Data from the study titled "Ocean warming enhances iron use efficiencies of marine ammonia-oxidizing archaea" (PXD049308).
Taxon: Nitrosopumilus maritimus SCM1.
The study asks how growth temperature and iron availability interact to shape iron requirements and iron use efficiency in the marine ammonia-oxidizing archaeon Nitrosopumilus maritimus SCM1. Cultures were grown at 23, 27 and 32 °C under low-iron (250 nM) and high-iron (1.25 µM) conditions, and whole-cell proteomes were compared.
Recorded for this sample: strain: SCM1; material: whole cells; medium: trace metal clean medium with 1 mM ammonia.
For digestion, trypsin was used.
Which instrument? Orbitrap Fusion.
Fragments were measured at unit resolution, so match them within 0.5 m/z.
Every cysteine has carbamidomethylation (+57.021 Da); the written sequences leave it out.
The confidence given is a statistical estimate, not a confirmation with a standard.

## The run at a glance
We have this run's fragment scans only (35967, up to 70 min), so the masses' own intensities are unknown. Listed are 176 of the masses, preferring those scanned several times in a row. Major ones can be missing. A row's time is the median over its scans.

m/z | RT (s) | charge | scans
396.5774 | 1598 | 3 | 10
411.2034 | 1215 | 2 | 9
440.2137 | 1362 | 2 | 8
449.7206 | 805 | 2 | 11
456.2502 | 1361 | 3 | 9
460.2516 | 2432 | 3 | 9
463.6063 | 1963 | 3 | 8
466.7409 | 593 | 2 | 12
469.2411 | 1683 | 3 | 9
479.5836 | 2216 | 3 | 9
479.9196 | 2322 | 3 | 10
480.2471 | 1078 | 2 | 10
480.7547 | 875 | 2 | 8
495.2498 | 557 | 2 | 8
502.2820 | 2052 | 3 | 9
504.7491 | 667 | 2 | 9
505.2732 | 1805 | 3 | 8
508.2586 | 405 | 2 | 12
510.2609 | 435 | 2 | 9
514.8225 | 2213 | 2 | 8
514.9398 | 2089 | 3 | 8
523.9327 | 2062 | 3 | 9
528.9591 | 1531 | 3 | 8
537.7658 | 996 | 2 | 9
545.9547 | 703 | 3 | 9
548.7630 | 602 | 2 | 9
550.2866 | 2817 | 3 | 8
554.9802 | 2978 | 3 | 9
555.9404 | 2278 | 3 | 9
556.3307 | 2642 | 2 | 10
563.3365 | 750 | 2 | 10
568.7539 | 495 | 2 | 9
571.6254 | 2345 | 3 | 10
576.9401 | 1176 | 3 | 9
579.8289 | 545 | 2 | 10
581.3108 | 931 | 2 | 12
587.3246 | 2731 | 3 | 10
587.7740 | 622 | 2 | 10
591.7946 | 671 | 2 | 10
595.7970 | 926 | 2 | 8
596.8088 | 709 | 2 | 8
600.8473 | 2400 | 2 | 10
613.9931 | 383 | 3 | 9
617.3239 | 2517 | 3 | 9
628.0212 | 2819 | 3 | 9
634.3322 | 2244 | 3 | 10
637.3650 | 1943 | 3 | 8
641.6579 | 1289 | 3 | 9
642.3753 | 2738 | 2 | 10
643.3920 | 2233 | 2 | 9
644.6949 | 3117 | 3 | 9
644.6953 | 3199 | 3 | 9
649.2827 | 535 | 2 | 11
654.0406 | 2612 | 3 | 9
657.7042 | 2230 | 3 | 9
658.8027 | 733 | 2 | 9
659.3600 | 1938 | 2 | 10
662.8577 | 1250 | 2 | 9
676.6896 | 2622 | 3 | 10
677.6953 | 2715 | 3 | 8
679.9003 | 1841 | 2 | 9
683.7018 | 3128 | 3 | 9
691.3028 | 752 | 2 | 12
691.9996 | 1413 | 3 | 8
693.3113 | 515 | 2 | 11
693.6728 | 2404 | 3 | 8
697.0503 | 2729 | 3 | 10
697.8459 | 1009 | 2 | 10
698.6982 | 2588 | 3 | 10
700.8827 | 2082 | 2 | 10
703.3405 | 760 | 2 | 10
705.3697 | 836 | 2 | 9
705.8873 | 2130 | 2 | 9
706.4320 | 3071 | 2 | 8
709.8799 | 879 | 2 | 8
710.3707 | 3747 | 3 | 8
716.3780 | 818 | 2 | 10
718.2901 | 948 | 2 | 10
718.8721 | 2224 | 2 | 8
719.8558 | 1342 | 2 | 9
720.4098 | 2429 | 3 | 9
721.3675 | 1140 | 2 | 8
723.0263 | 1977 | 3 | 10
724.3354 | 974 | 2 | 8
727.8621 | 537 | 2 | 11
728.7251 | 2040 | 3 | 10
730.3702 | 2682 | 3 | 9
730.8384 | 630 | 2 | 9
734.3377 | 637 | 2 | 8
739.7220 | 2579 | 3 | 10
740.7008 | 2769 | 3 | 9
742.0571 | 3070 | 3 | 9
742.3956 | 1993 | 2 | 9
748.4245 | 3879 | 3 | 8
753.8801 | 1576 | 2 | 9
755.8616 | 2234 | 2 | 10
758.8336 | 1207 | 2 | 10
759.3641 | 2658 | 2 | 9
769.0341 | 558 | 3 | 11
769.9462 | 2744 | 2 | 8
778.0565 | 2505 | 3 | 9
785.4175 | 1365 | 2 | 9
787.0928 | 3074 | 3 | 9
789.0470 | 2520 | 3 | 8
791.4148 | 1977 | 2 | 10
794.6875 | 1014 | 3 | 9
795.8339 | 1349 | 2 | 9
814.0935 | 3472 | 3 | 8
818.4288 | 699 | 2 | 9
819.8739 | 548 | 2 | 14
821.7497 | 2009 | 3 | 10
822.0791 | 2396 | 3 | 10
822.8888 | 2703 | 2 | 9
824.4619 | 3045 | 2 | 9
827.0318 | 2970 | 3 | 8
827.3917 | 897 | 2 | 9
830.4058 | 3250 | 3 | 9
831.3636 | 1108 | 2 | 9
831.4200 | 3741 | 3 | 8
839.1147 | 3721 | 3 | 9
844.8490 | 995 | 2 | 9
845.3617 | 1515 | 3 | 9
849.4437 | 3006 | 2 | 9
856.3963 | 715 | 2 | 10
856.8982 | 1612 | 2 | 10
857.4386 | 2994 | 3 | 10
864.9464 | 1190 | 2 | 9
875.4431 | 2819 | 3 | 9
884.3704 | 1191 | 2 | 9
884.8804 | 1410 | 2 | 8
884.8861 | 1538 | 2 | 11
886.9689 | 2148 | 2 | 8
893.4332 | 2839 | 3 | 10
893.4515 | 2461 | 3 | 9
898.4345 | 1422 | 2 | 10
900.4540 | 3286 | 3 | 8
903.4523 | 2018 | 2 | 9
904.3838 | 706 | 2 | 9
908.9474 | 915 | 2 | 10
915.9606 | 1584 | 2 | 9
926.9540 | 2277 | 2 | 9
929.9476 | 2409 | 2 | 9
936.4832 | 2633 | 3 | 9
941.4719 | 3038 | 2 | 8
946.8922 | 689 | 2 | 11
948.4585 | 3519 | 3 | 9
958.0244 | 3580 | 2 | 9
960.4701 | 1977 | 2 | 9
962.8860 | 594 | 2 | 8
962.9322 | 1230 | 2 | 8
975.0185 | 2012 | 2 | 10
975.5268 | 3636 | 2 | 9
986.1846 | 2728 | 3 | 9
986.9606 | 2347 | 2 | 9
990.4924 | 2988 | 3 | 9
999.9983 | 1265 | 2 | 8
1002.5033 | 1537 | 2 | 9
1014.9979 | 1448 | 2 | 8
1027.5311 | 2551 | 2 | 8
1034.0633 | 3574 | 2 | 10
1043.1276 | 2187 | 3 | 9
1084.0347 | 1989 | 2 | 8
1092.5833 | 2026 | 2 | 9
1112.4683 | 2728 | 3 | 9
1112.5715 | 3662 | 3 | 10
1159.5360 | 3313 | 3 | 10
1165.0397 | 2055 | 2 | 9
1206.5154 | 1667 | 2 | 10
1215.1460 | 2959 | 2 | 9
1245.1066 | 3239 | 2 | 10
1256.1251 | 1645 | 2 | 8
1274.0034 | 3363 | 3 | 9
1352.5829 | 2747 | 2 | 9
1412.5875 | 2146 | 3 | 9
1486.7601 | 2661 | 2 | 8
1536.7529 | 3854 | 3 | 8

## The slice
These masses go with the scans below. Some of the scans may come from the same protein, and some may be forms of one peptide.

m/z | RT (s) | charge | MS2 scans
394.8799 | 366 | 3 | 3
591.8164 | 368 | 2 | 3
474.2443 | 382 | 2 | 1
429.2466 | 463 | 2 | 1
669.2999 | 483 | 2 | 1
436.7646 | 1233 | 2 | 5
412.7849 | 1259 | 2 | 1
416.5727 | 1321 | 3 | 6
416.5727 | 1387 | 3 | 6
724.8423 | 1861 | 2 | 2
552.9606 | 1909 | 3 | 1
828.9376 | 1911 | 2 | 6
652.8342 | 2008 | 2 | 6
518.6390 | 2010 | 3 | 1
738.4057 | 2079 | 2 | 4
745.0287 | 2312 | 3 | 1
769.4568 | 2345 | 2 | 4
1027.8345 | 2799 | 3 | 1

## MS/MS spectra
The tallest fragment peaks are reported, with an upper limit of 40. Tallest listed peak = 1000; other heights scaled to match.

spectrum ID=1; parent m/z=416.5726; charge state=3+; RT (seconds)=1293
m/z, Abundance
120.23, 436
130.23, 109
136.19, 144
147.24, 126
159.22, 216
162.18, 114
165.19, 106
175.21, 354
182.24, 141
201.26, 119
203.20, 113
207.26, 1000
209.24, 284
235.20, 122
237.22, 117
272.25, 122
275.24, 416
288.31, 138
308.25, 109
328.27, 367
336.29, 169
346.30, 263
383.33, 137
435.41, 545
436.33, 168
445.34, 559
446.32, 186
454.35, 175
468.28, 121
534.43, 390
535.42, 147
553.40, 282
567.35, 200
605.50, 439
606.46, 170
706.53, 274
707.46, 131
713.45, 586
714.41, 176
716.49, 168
Peptide call: HHAVPTAVFLR [very strong]
Fragment matches: 175.21: y1; 288.31: y2; 435.41: y3; 534.43: y4; 605.50: y5; 706.53: y6; 275.24: b2; 346.30: b3; 445.34: b4; 328.27: b3-H2O; 120.23: imm F; 436.33: y3 13C; 446.32: b4 13C; 535.42: y4 13C; 606.46: y5 13C; 707.46: y6 13C

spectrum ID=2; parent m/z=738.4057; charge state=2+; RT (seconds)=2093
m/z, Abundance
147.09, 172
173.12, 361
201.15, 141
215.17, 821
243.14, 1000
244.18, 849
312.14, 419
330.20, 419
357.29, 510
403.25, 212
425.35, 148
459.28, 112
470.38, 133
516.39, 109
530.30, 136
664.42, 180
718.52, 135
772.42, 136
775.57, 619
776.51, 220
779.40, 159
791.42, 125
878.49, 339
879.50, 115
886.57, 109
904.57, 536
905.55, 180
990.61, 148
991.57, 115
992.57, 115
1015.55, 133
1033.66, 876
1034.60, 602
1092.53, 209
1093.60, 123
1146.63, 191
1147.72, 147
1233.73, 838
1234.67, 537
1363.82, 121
Peptide call: IESIEEGTFILPK [very strong]
Fragment matches: 147.09: y1; 357.29: y3; 470.38: y4; 718.52: y6; 775.57: y7; 904.57: y8; 1033.66: y9; 1146.63: y10; 1233.73: y11; 243.14: b2; 330.20: b3; 886.57: y8-H2O; 1015.55: y9-H2O; 312.14: b3-H2O; 425.35: b4-H2O; 215.17: a2; 776.51: y7 13C; 905.55: y8 13C; 1034.60: y9 13C; 1147.72: y10 13C; 1234.67: y11 13C

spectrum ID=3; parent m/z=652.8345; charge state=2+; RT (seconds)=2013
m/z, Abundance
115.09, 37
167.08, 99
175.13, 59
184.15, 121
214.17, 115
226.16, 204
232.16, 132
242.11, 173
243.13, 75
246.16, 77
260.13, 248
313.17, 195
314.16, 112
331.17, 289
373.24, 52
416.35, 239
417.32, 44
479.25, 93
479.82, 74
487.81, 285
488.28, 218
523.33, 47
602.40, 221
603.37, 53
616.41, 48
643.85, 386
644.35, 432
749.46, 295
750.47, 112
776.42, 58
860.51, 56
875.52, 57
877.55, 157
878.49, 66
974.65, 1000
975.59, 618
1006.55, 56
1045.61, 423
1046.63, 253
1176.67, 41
Peptide call: QMAPQFWGIAR [very strong]
Fragment matches: 175.13: y1; 246.16: y2; 416.35: y4; 602.40: y5; 749.46: y6; 877.55: y7; 974.65: y8; 487.81: y8²⁺; 1045.61: y9; 523.33: y9²⁺; 1176.67: y10; 260.13: b2; 331.17: b3; 860.51: y7-NH3; 242.11: b2-H2O; 313.17: b3-H2O; 232.16: a2; 643.85: p-H2O²⁺; 417.32: y4 13C; 603.37: y5 13C; 750.47: y6 13C; 878.49: y7 13C; 975.59: y8 13C; 1046.63: y9 13C

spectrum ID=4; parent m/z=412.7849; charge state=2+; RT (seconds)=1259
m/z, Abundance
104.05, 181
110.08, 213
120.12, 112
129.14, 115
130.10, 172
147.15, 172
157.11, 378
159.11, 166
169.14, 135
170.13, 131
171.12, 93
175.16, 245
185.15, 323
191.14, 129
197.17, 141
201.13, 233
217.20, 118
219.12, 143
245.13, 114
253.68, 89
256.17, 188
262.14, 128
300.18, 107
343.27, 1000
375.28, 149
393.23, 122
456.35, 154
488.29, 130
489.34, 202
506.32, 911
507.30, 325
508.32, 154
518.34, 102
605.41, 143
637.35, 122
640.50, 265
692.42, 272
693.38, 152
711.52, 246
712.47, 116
Peptide call: IAAIIPVK [very strong]
Fragment matches: 147.15: y1; 343.27: y3; 456.35: y4; 640.50: y6; 711.52: y7; 185.15: b2; 256.17: b3; 129.14: y1-H2O; 130.10: y1-NH3; 157.11: a2; 712.47: y7 13C

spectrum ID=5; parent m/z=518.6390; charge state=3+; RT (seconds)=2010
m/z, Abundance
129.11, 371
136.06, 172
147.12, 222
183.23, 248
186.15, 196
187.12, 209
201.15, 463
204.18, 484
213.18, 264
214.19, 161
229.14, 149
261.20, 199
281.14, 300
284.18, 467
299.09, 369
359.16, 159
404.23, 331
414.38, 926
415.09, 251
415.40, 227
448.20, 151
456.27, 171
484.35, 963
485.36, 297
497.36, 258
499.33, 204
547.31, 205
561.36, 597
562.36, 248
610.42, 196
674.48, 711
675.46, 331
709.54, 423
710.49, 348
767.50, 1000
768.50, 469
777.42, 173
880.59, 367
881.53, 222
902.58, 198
Peptide call: KIEIPADIIM[Oxidation]PIGK [very strong]
Fragment matches: 147.12: y1; 204.18: y2; 414.38: y4; 561.36: y5; 674.48: y6; 902.58: y8; 484.35: b4; 767.50: b7; 880.59: b8; 497.36: b9²⁺; 129.11: y1-H2O; 187.12: y2-NH3; 610.42: b11-H2O²⁺; 186.15: y2-H2O or b3²⁺; 485.36: b4 13C; 562.36: y5 13C; 675.46: y6 13C; 768.50: b7 13C; 881.53: b8 13C

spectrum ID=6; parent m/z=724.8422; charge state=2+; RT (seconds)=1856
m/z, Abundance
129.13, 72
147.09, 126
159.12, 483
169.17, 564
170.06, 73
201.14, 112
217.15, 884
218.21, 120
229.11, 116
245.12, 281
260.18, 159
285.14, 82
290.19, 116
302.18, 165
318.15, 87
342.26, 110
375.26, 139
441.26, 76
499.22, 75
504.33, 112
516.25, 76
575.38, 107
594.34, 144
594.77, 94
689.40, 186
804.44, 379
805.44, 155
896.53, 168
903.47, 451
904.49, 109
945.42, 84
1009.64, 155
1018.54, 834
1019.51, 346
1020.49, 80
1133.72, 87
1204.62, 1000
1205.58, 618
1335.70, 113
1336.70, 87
Peptide call: IMWDVDNAEDLK [very strong]
Fragment matches: 147.09: y1; 260.18: y2; 375.26: y3; 504.33: y4; 575.38: y5; 689.40: y6; 804.44: y7; 903.47: y8; 1018.54: y9; 1204.62: y10; 1335.70: y11; 245.12: b2; 945.42: b8; 129.13: y1-H2O; 217.15: a2; 159.12: imm W; 805.44: y7 13C; 904.49: y8 13C; 1019.51: y9 13C; 1205.58: y10 13C; 1336.70: y11 13C

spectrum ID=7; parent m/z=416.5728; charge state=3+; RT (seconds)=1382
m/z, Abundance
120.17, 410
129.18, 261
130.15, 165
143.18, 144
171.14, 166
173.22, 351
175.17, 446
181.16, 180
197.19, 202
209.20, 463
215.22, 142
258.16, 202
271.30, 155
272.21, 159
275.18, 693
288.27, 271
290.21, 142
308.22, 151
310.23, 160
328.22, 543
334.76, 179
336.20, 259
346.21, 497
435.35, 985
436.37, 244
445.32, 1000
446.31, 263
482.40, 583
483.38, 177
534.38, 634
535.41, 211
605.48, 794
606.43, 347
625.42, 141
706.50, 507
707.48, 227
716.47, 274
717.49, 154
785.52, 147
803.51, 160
Same precursor as scan 1. Shared peaks include scan 1's b3, b4, y1, y2, y3, y4, y5 and y6.
Peptide call: HHAVPTAVFLR [very strong]
Fragment matches: 175.17: y1; 288.27: y2; 435.35: y3; 534.38: y4; 605.48: y5; 706.50: y6; 803.51: y7; 275.18: b2; 346.21: b3; 445.32: b4; 215.22: b6³⁺; 328.22: b3-H2O; 625.42: b6-H2O; 785.52: y7-H2O or a8; 120.17: imm F; 436.37: y3 13C; 446.31: b4 13C; 535.41: y4 13C; 606.43: y5 13C; 707.48: y6 13C

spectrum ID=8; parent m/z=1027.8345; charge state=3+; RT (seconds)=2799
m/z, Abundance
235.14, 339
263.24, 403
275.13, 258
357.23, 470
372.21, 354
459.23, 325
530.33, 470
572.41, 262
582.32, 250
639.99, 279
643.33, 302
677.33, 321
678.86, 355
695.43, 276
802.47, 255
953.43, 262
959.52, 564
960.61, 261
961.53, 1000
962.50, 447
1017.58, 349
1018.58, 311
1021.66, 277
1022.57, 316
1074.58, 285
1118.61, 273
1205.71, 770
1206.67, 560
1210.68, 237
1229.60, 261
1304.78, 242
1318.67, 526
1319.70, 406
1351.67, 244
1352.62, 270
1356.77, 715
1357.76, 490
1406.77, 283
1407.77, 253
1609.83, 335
Peptide call: FGPDEMLYVTTGDAVEPELSQNLNSVAGK [weak]
Fragment matches: 275.13: y3; 802.47: y8; 1017.58: y10; 1356.77: y13; 678.86: y13²⁺; 677.33: b6; 953.43: b8; 1357.76: y13 13C

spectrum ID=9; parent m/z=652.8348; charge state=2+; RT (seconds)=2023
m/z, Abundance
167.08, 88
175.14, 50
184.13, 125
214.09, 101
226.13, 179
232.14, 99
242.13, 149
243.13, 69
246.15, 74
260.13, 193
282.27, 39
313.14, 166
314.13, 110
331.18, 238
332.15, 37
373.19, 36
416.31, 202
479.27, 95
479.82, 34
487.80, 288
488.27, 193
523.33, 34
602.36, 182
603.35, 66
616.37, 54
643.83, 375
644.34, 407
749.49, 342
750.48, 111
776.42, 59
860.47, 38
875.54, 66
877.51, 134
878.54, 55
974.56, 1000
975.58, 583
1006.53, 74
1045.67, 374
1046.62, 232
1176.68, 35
The same precursor as scan 3 and at about the same time. Shared peaks include that scan's y5, y6, y7, y8, y8²⁺, y9, y9²⁺ and y10.
Peptide call: QMAPQFWGIAR [very strong]
Fragment matches: 175.14: y1; 246.15: y2; 416.31: y4; 602.36: y5; 749.49: y6; 877.51: y7; 974.56: y8; 487.80: y8²⁺; 1045.67: y9; 523.33: y9²⁺; 1176.68: y10; 260.13: b2; 331.18: b3; 860.47: y7-NH3; 242.13: b2-H2O; 313.14: b3-H2O; 232.14: a2; 643.83: p-H2O²⁺; 603.35: y5 13C; 750.48: y6 13C; 878.54: y7 13C; 975.58: y8 13C; 1046.62: y9 13C

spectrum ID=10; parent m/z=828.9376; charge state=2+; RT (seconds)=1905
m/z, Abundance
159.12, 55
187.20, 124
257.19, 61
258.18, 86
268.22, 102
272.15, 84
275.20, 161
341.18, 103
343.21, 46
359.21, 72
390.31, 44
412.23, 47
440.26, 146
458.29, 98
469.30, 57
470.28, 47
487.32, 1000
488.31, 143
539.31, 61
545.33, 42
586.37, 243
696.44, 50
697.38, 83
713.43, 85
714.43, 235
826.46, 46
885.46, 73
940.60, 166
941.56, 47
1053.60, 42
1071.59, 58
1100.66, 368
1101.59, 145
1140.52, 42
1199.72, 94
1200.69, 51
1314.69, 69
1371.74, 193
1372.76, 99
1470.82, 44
Peptide call: VSVGDVCLIQVPDQK [very strong]
Fragment matches: 275.20: y2; 390.31: y3; 487.32: y4; 586.37: y5; 714.43: y6; 940.60: y8; 1100.66: y9; 1199.72: y10; 1314.69: y11; 1371.74: y12; 1470.82: y13; 187.20: b2; 343.21: b4; 458.29: b5; 1071.59: b10; 257.19: y2-H2O; 469.30: y4-H2O; 696.44: y6-H2O; 697.38: y6-NH3; 268.22: b3-H2O; 440.26: b5-H2O; 539.31: b6-H2O; 1053.60: b10-H2O; 159.12: a2; 258.18: a3 or y2-NH3; 488.31: y4 13C; 941.56: y8 13C; 1101.59: y9 13C; 1200.69: y10 13C; 1372.76: y12 13C

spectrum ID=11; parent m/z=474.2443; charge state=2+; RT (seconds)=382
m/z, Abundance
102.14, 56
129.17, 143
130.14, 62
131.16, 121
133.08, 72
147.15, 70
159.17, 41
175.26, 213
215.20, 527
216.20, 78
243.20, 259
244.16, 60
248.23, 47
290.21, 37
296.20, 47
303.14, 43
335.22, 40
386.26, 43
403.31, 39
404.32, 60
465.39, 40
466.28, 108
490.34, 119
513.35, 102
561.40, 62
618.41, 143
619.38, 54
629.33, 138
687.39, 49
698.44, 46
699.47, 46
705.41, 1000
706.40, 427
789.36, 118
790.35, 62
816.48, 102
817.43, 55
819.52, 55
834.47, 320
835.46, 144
Peptide call: IESGASLDR [very strong]
Fragment matches: 175.26: y1; 290.21: y2; 403.31: y3; 490.34: y4; 561.40: y5; 618.41: y6; 705.41: y7; 834.47: y8; 243.20: b2; 386.26: y3-NH3; 687.39: y7-H2O; 816.48: y8-H2O; 215.20: a2; 465.39: p-H2O²⁺; 619.38: y6 13C; 706.40: y7 13C; 835.46: y8 13C

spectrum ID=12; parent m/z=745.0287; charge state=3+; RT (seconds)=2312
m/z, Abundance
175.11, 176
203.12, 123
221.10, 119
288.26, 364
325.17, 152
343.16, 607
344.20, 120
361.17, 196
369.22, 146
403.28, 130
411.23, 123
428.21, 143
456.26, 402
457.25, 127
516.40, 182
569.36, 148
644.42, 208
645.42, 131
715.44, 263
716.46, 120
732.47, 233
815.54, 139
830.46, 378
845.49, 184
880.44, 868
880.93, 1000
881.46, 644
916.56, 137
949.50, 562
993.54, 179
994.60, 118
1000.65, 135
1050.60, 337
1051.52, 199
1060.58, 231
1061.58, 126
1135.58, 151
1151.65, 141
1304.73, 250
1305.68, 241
Peptide call: SDGTIPEDNPFGSAIYSIGHR [strong]; or YGATLVSCGATTGYDAQIDLR isolated at M+1 [very weak]
The evidence is split between these peptides.
Fragment matches under the best match: 175.11: y1; 369.22: y3; 569.36: y5; 732.47: y6; 845.49: y7; 916.56: y8; 1060.58: y10; 403.28: y11³⁺; 1304.73: y12; 880.44: y16²⁺; 203.12: b2; 361.17: b4; 715.44: y6-NH3; 343.16: b4-H2O; 456.26: b5-H2O; 457.25: b5-H2O 13C; 716.46: y6-NH3 13C; 1061.58: y10 13C; 1305.68: y12 13C

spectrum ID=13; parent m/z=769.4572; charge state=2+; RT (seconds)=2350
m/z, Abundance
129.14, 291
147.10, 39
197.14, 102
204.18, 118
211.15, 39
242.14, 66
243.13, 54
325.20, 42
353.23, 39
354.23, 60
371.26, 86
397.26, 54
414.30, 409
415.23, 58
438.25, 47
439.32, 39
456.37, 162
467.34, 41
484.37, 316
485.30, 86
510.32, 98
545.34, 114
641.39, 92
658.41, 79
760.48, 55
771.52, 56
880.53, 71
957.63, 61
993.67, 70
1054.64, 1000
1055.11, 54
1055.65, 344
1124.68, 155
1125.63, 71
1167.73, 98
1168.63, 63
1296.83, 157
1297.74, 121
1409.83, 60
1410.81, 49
Relative to scan 5, the neutral mass is about 16.00 Da lighter. Recurring here: scan 5's b4, b8, y1, y2 and y4. Shifted by that mass: scan 5's y5 to 545.34, y6 to 658.41.
Peptide call: KIEIPADIIMPIGK [very strong]
Fragment matches: 147.10: y1; 204.18: y2; 414.30: y4; 545.34: y5; 658.41: y6; 771.52: y7; 957.63: y9; 1054.64: y10; 1167.73: y11; 1296.83: y12; 1409.83: y13; 242.14: b2; 371.26: b3; 484.37: b4; 880.53: b8; 993.67: b9; 1124.68: b10; 129.14: y1-H2O; 397.26: y4-NH3; 641.39: y6-NH3; 353.23: b3-H2O; 354.23: b3-NH3; 467.34: b4-NH3; 456.37: a4; 760.48: p-H2O²⁺; 415.23: y4 13C; 485.30: b4 13C; 1125.63: b10 13C; 1168.63: y11 13C; 1297.74: y12 13C; 1410.81: y13 13C

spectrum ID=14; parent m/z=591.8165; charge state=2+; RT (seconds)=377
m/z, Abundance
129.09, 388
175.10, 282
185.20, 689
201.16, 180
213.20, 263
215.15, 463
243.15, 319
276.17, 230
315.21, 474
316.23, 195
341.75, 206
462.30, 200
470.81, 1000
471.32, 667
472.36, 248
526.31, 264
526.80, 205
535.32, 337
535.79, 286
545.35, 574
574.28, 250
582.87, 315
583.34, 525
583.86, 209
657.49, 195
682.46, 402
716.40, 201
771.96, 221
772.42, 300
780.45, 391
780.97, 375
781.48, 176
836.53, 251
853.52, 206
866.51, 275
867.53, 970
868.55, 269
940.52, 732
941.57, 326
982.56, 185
Peptide call: LESGNHGLVTR [very strong]
Fragment matches: 175.10: y1; 276.17: y2; 545.35: y5; 682.46: y6; 341.75: y6²⁺; 853.52: y8; 940.52: y9; 470.81: y9²⁺; 535.32: y10²⁺; 243.15: b2; 836.53: y8-NH3; 526.31: y10-H2O²⁺; 215.15: a2; 582.87: p-H2O²⁺; 941.57: y9 13C

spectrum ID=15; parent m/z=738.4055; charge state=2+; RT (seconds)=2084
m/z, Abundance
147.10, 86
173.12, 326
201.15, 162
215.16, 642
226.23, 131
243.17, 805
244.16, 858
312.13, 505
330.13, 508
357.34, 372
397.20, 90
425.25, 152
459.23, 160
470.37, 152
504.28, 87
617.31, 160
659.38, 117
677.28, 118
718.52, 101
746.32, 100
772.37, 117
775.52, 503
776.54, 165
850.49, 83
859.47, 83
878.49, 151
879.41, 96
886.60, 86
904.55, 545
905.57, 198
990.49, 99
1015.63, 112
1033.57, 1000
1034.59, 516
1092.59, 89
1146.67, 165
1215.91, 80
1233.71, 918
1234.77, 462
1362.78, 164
Same precursor as scan 2 and at about the same time. Recurring here: that scan's y3, y4, y6, y7, y8, y9, y10 and y11.
Peptide call: IESIEEGTFILPK [very strong]
Fragment matches: 147.10: y1; 244.16: y2; 357.34: y3; 470.37: y4; 718.52: y6; 775.52: y7; 904.55: y8; 1033.57: y9; 1146.67: y10; 1233.71: y11; 1362.78: y12; 243.17: b2; 330.13: b3; 859.47: b8; 226.23: y2-H2O; 886.60: y8-H2O; 1015.63: y9-H2O; 1215.91: y11-H2O; 312.13: b3-H2O; 425.25: b4-H2O; 215.16: a2; 617.31: y5 or y11²⁺; 776.54: y7 13C; 905.57: y8 13C; 1034.59: y9 13C; 1234.77: y11 13C

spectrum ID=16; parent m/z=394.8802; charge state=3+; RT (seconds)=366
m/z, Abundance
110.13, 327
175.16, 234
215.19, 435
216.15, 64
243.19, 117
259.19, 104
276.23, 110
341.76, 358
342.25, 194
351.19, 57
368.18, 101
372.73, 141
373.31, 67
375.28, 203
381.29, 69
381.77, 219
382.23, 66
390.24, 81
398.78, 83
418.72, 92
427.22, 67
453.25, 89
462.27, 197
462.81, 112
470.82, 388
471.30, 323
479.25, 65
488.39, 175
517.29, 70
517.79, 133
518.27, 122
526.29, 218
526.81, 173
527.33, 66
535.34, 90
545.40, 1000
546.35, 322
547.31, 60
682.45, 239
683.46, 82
The same neutral mass as scan 14, at another charge and at about the same time. The peaks in common include that scan's b2, y1, y2, y5, y6, y6²⁺, y9²⁺ and y10²⁺.
Peptide call: LESGNHGLVTR [very strong]
Fragment matches: 175.16: y1; 276.23: y2; 375.28: y3; 488.39: y4; 545.40: y5; 682.45: y6; 341.76: y6²⁺; 398.78: y7²⁺; 427.22: y8²⁺; 470.82: y9²⁺; 535.34: y10²⁺; 243.19: b2; 259.19: y2-NH3; 526.29: y10-H2O²⁺; 215.19: a2; 110.13: imm H; 546.35: y5 13C; 683.46: y6 13C

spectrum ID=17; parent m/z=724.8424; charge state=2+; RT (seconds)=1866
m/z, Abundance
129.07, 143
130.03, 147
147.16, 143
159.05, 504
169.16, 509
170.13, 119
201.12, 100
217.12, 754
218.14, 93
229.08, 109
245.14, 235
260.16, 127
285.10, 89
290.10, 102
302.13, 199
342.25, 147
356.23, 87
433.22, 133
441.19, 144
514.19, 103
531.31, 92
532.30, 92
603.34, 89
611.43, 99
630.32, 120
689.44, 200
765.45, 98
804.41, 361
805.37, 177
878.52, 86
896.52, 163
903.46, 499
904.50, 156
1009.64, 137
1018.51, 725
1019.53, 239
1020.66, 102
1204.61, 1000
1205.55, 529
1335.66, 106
Same precursor as scan 6 and at about the same time. Shared peaks include scan 6's y1, y2, y6, y7, y8, y9, y10 and y11.
Peptide call: IMWDVDNAEDLK [very strong]
Fragment matches: 147.16: y1; 260.16: y2; 689.44: y6; 804.41: y7; 903.46: y8; 1018.51: y9; 1204.61: y10; 1335.66: y11; 245.14: b2; 129.07: y1-H2O; 130.03: y1-NH3; 217.12: a2; 159.05: imm W; 805.37: y7 13C; 904.50: y8 13C; 1019.53: y9 13C; 1205.55: y10 13C

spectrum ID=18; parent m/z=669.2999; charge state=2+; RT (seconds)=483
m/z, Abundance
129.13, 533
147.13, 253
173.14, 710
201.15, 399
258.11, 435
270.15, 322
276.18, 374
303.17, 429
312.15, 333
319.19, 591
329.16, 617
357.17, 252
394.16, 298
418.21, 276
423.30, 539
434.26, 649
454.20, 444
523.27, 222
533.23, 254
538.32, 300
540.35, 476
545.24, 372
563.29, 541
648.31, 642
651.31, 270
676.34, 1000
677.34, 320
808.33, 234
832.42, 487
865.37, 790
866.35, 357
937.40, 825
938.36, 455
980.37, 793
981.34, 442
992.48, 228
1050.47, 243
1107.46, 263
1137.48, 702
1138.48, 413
Peptide call: VTSIDENGDMEK [strong]
Fragment matches: 147.13: y1; 276.18: y2; 937.40: y8; 1050.47: y9; 1137.48: y10; 201.15: b2; 129.13: y1-H2O; 270.15: b3-H2O; 173.14: a2; 938.36: y8 13C; 1138.48: y10 13C

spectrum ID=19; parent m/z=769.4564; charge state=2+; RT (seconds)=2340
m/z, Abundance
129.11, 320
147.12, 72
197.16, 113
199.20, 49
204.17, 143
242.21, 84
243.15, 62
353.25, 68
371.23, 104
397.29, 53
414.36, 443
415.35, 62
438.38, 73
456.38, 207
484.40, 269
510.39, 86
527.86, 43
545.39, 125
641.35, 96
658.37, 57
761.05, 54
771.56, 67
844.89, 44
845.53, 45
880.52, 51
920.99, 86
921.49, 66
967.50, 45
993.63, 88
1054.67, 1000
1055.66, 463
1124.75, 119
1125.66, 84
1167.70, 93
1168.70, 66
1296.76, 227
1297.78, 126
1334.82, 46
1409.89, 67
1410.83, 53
Same precursor as scan 13 and at about the same time. Recurring here: scan 13's y4, y5, y6, y7, y10, y11, y12 and y13.
Peptide call: KIEIPADIIMPIGK [very strong]
Fragment matches: 147.12: y1; 204.17: y2; 414.36: y4; 545.39: y5; 658.37: y6; 771.56: y7; 1054.67: y10; 527.86: y10²⁺; 1167.70: y11; 1296.76: y12; 1409.89: y13; 242.21: b2; 371.23: b3; 484.40: b4; 880.52: b8; 993.63: b9; 1124.75: b10; 1334.82: b12; 129.11: y1-H2O; 397.29: y4-NH3; 641.35: y6-NH3; 353.25: b3-H2O; 456.38: a4; 415.35: y4 13C; 1055.66: y10 13C; 1125.66: b10 13C; 1168.70: y11 13C; 1297.78: y12 13C; 1410.83: y13 13C

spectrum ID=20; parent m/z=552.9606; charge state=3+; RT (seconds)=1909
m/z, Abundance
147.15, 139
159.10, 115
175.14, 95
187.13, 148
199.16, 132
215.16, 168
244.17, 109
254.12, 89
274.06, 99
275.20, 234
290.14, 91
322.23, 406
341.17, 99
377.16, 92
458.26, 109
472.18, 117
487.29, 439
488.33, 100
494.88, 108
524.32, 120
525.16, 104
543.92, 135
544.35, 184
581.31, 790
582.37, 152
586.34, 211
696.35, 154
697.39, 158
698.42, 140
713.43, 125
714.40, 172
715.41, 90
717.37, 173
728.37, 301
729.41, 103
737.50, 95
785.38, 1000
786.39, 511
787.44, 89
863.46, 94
Same neutral mass as scan 10, at another charge and at about the same time. The peaks in common include that scan's b2, b5, y2, y4, y5 and y6.
Peptide call: VSVGDVCLIQVPDQK [very strong]
Fragment matches: 147.15: y1; 275.20: y2; 487.29: y4; 244.17: y4²⁺; 586.34: y5; 714.40: y6; 187.13: b2; 458.26: b5; 717.37: b7; 472.18: b9²⁺; 696.35: y6-H2O; 697.39: y6-NH3; 159.10: a2; 488.33: y4 13C; 715.41: y6 13C

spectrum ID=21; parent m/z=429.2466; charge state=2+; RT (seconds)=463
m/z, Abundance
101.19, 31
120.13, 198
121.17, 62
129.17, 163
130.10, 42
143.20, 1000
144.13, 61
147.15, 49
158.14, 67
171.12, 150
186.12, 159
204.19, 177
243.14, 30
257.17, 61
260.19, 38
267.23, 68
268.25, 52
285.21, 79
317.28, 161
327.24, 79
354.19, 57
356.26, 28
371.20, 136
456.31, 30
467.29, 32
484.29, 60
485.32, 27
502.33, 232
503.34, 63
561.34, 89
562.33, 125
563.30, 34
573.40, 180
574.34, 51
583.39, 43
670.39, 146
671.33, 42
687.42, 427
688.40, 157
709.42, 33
Peptide call: GINAGQIGK [very strong]
Fragment matches: 147.15: y1; 204.19: y2; 317.28: y3; 502.33: y5; 573.40: y6; 687.42: y7; 171.12: b2; 285.21: b3; 356.26: b4; 129.17: y1-H2O; 186.12: y2-H2O; 484.29: y5-H2O; 670.39: y7-NH3; 267.23: b3-H2O; 143.20: a2; 257.17: a3; 503.34: y5 13C; 574.34: y6 13C; 671.33: y7-NH3 13C; 688.40: y7 13C

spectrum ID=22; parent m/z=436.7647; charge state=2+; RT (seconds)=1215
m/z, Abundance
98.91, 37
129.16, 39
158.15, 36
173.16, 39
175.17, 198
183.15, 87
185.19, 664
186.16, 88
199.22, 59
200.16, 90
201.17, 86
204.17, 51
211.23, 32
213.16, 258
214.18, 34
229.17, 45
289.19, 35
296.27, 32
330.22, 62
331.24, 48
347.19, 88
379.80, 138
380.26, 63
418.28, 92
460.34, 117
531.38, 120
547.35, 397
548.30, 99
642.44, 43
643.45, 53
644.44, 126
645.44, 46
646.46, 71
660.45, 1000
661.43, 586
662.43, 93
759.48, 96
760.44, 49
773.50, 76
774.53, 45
Peptide call: VILSLGDR [very strong]
Fragment matches: 175.17: y1; 347.19: y3; 460.34: y4; 547.35: y5; 660.45: y6; 773.50: y7; 213.16: b2; 158.15: y1-NH3; 330.22: y3-NH3; 642.44: y6-H2O; 643.45: y6-NH3; 185.19: a2; 548.30: y5 13C; 774.53: y7 13C

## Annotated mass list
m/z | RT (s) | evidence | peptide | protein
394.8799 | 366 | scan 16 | LESGNHGLVTR | rps4e
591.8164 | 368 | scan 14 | LESGNHGLVTR | rps4e
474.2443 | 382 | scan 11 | IESGASLDR | CMP/dCMP deaminase zinc-binding (A9A2D2)
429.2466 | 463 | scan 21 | GINAGQIGK | rps4e
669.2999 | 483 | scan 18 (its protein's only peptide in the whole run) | VTSIDENGDMEK | Uncharacterized protein (A9A5R5) (rests on one peptide)
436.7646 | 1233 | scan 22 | VILSLGDR | rps4e
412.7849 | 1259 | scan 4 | IAAIIPVK | cofC
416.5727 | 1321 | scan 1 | HHAVPTAVFLR | rps4e
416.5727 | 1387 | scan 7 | HHAVPTAVFLR | rps4e
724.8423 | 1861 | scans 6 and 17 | IMWDVDNAEDLK | cofC
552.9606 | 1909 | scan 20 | VSVGDVCLIQVPDQK | rps4e
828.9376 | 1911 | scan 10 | VSVGDVCLIQVPDQK | rps4e
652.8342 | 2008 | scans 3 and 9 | QMAPQFWGIAR | rps4e
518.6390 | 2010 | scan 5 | KIEIPADIIM[Oxidation]PIGK | rps4e
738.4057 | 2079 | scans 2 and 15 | IESIEEGTFILPK | rps4e
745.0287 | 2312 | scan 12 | SDGTIPEDNPFGSAIYSIGHR | Glucose sorbosone dehydrogenase (A9A568)
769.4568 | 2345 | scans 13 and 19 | KIEIPADIIMPIGK | rps4e
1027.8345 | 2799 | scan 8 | FGPDEMLYVTTGDAVEPELSQNLNSVAGK (uncertain) | Glucose sorbosone dehydrogenase (A9A568), if the peptide is right

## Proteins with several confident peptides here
- Scans 1, 2, 3, 5, 7, 9, 10, 13, 14, 15, 16, 19, 20, 21 and 22: 8 peptides of Small ribosomal subunit protein eS4 (rps4e, A9A5I3). These scans cover residues 13-23, 40-50, 154-168, 175-207 and 209-230 of its 238 residues.
- Scans 4, 6 and 17: 2 peptides of 2-phospho-L-lactate guanylyltransferase (cofC, A9A392). These scans cover residues 3-10 and 179-190 of its 212 residues.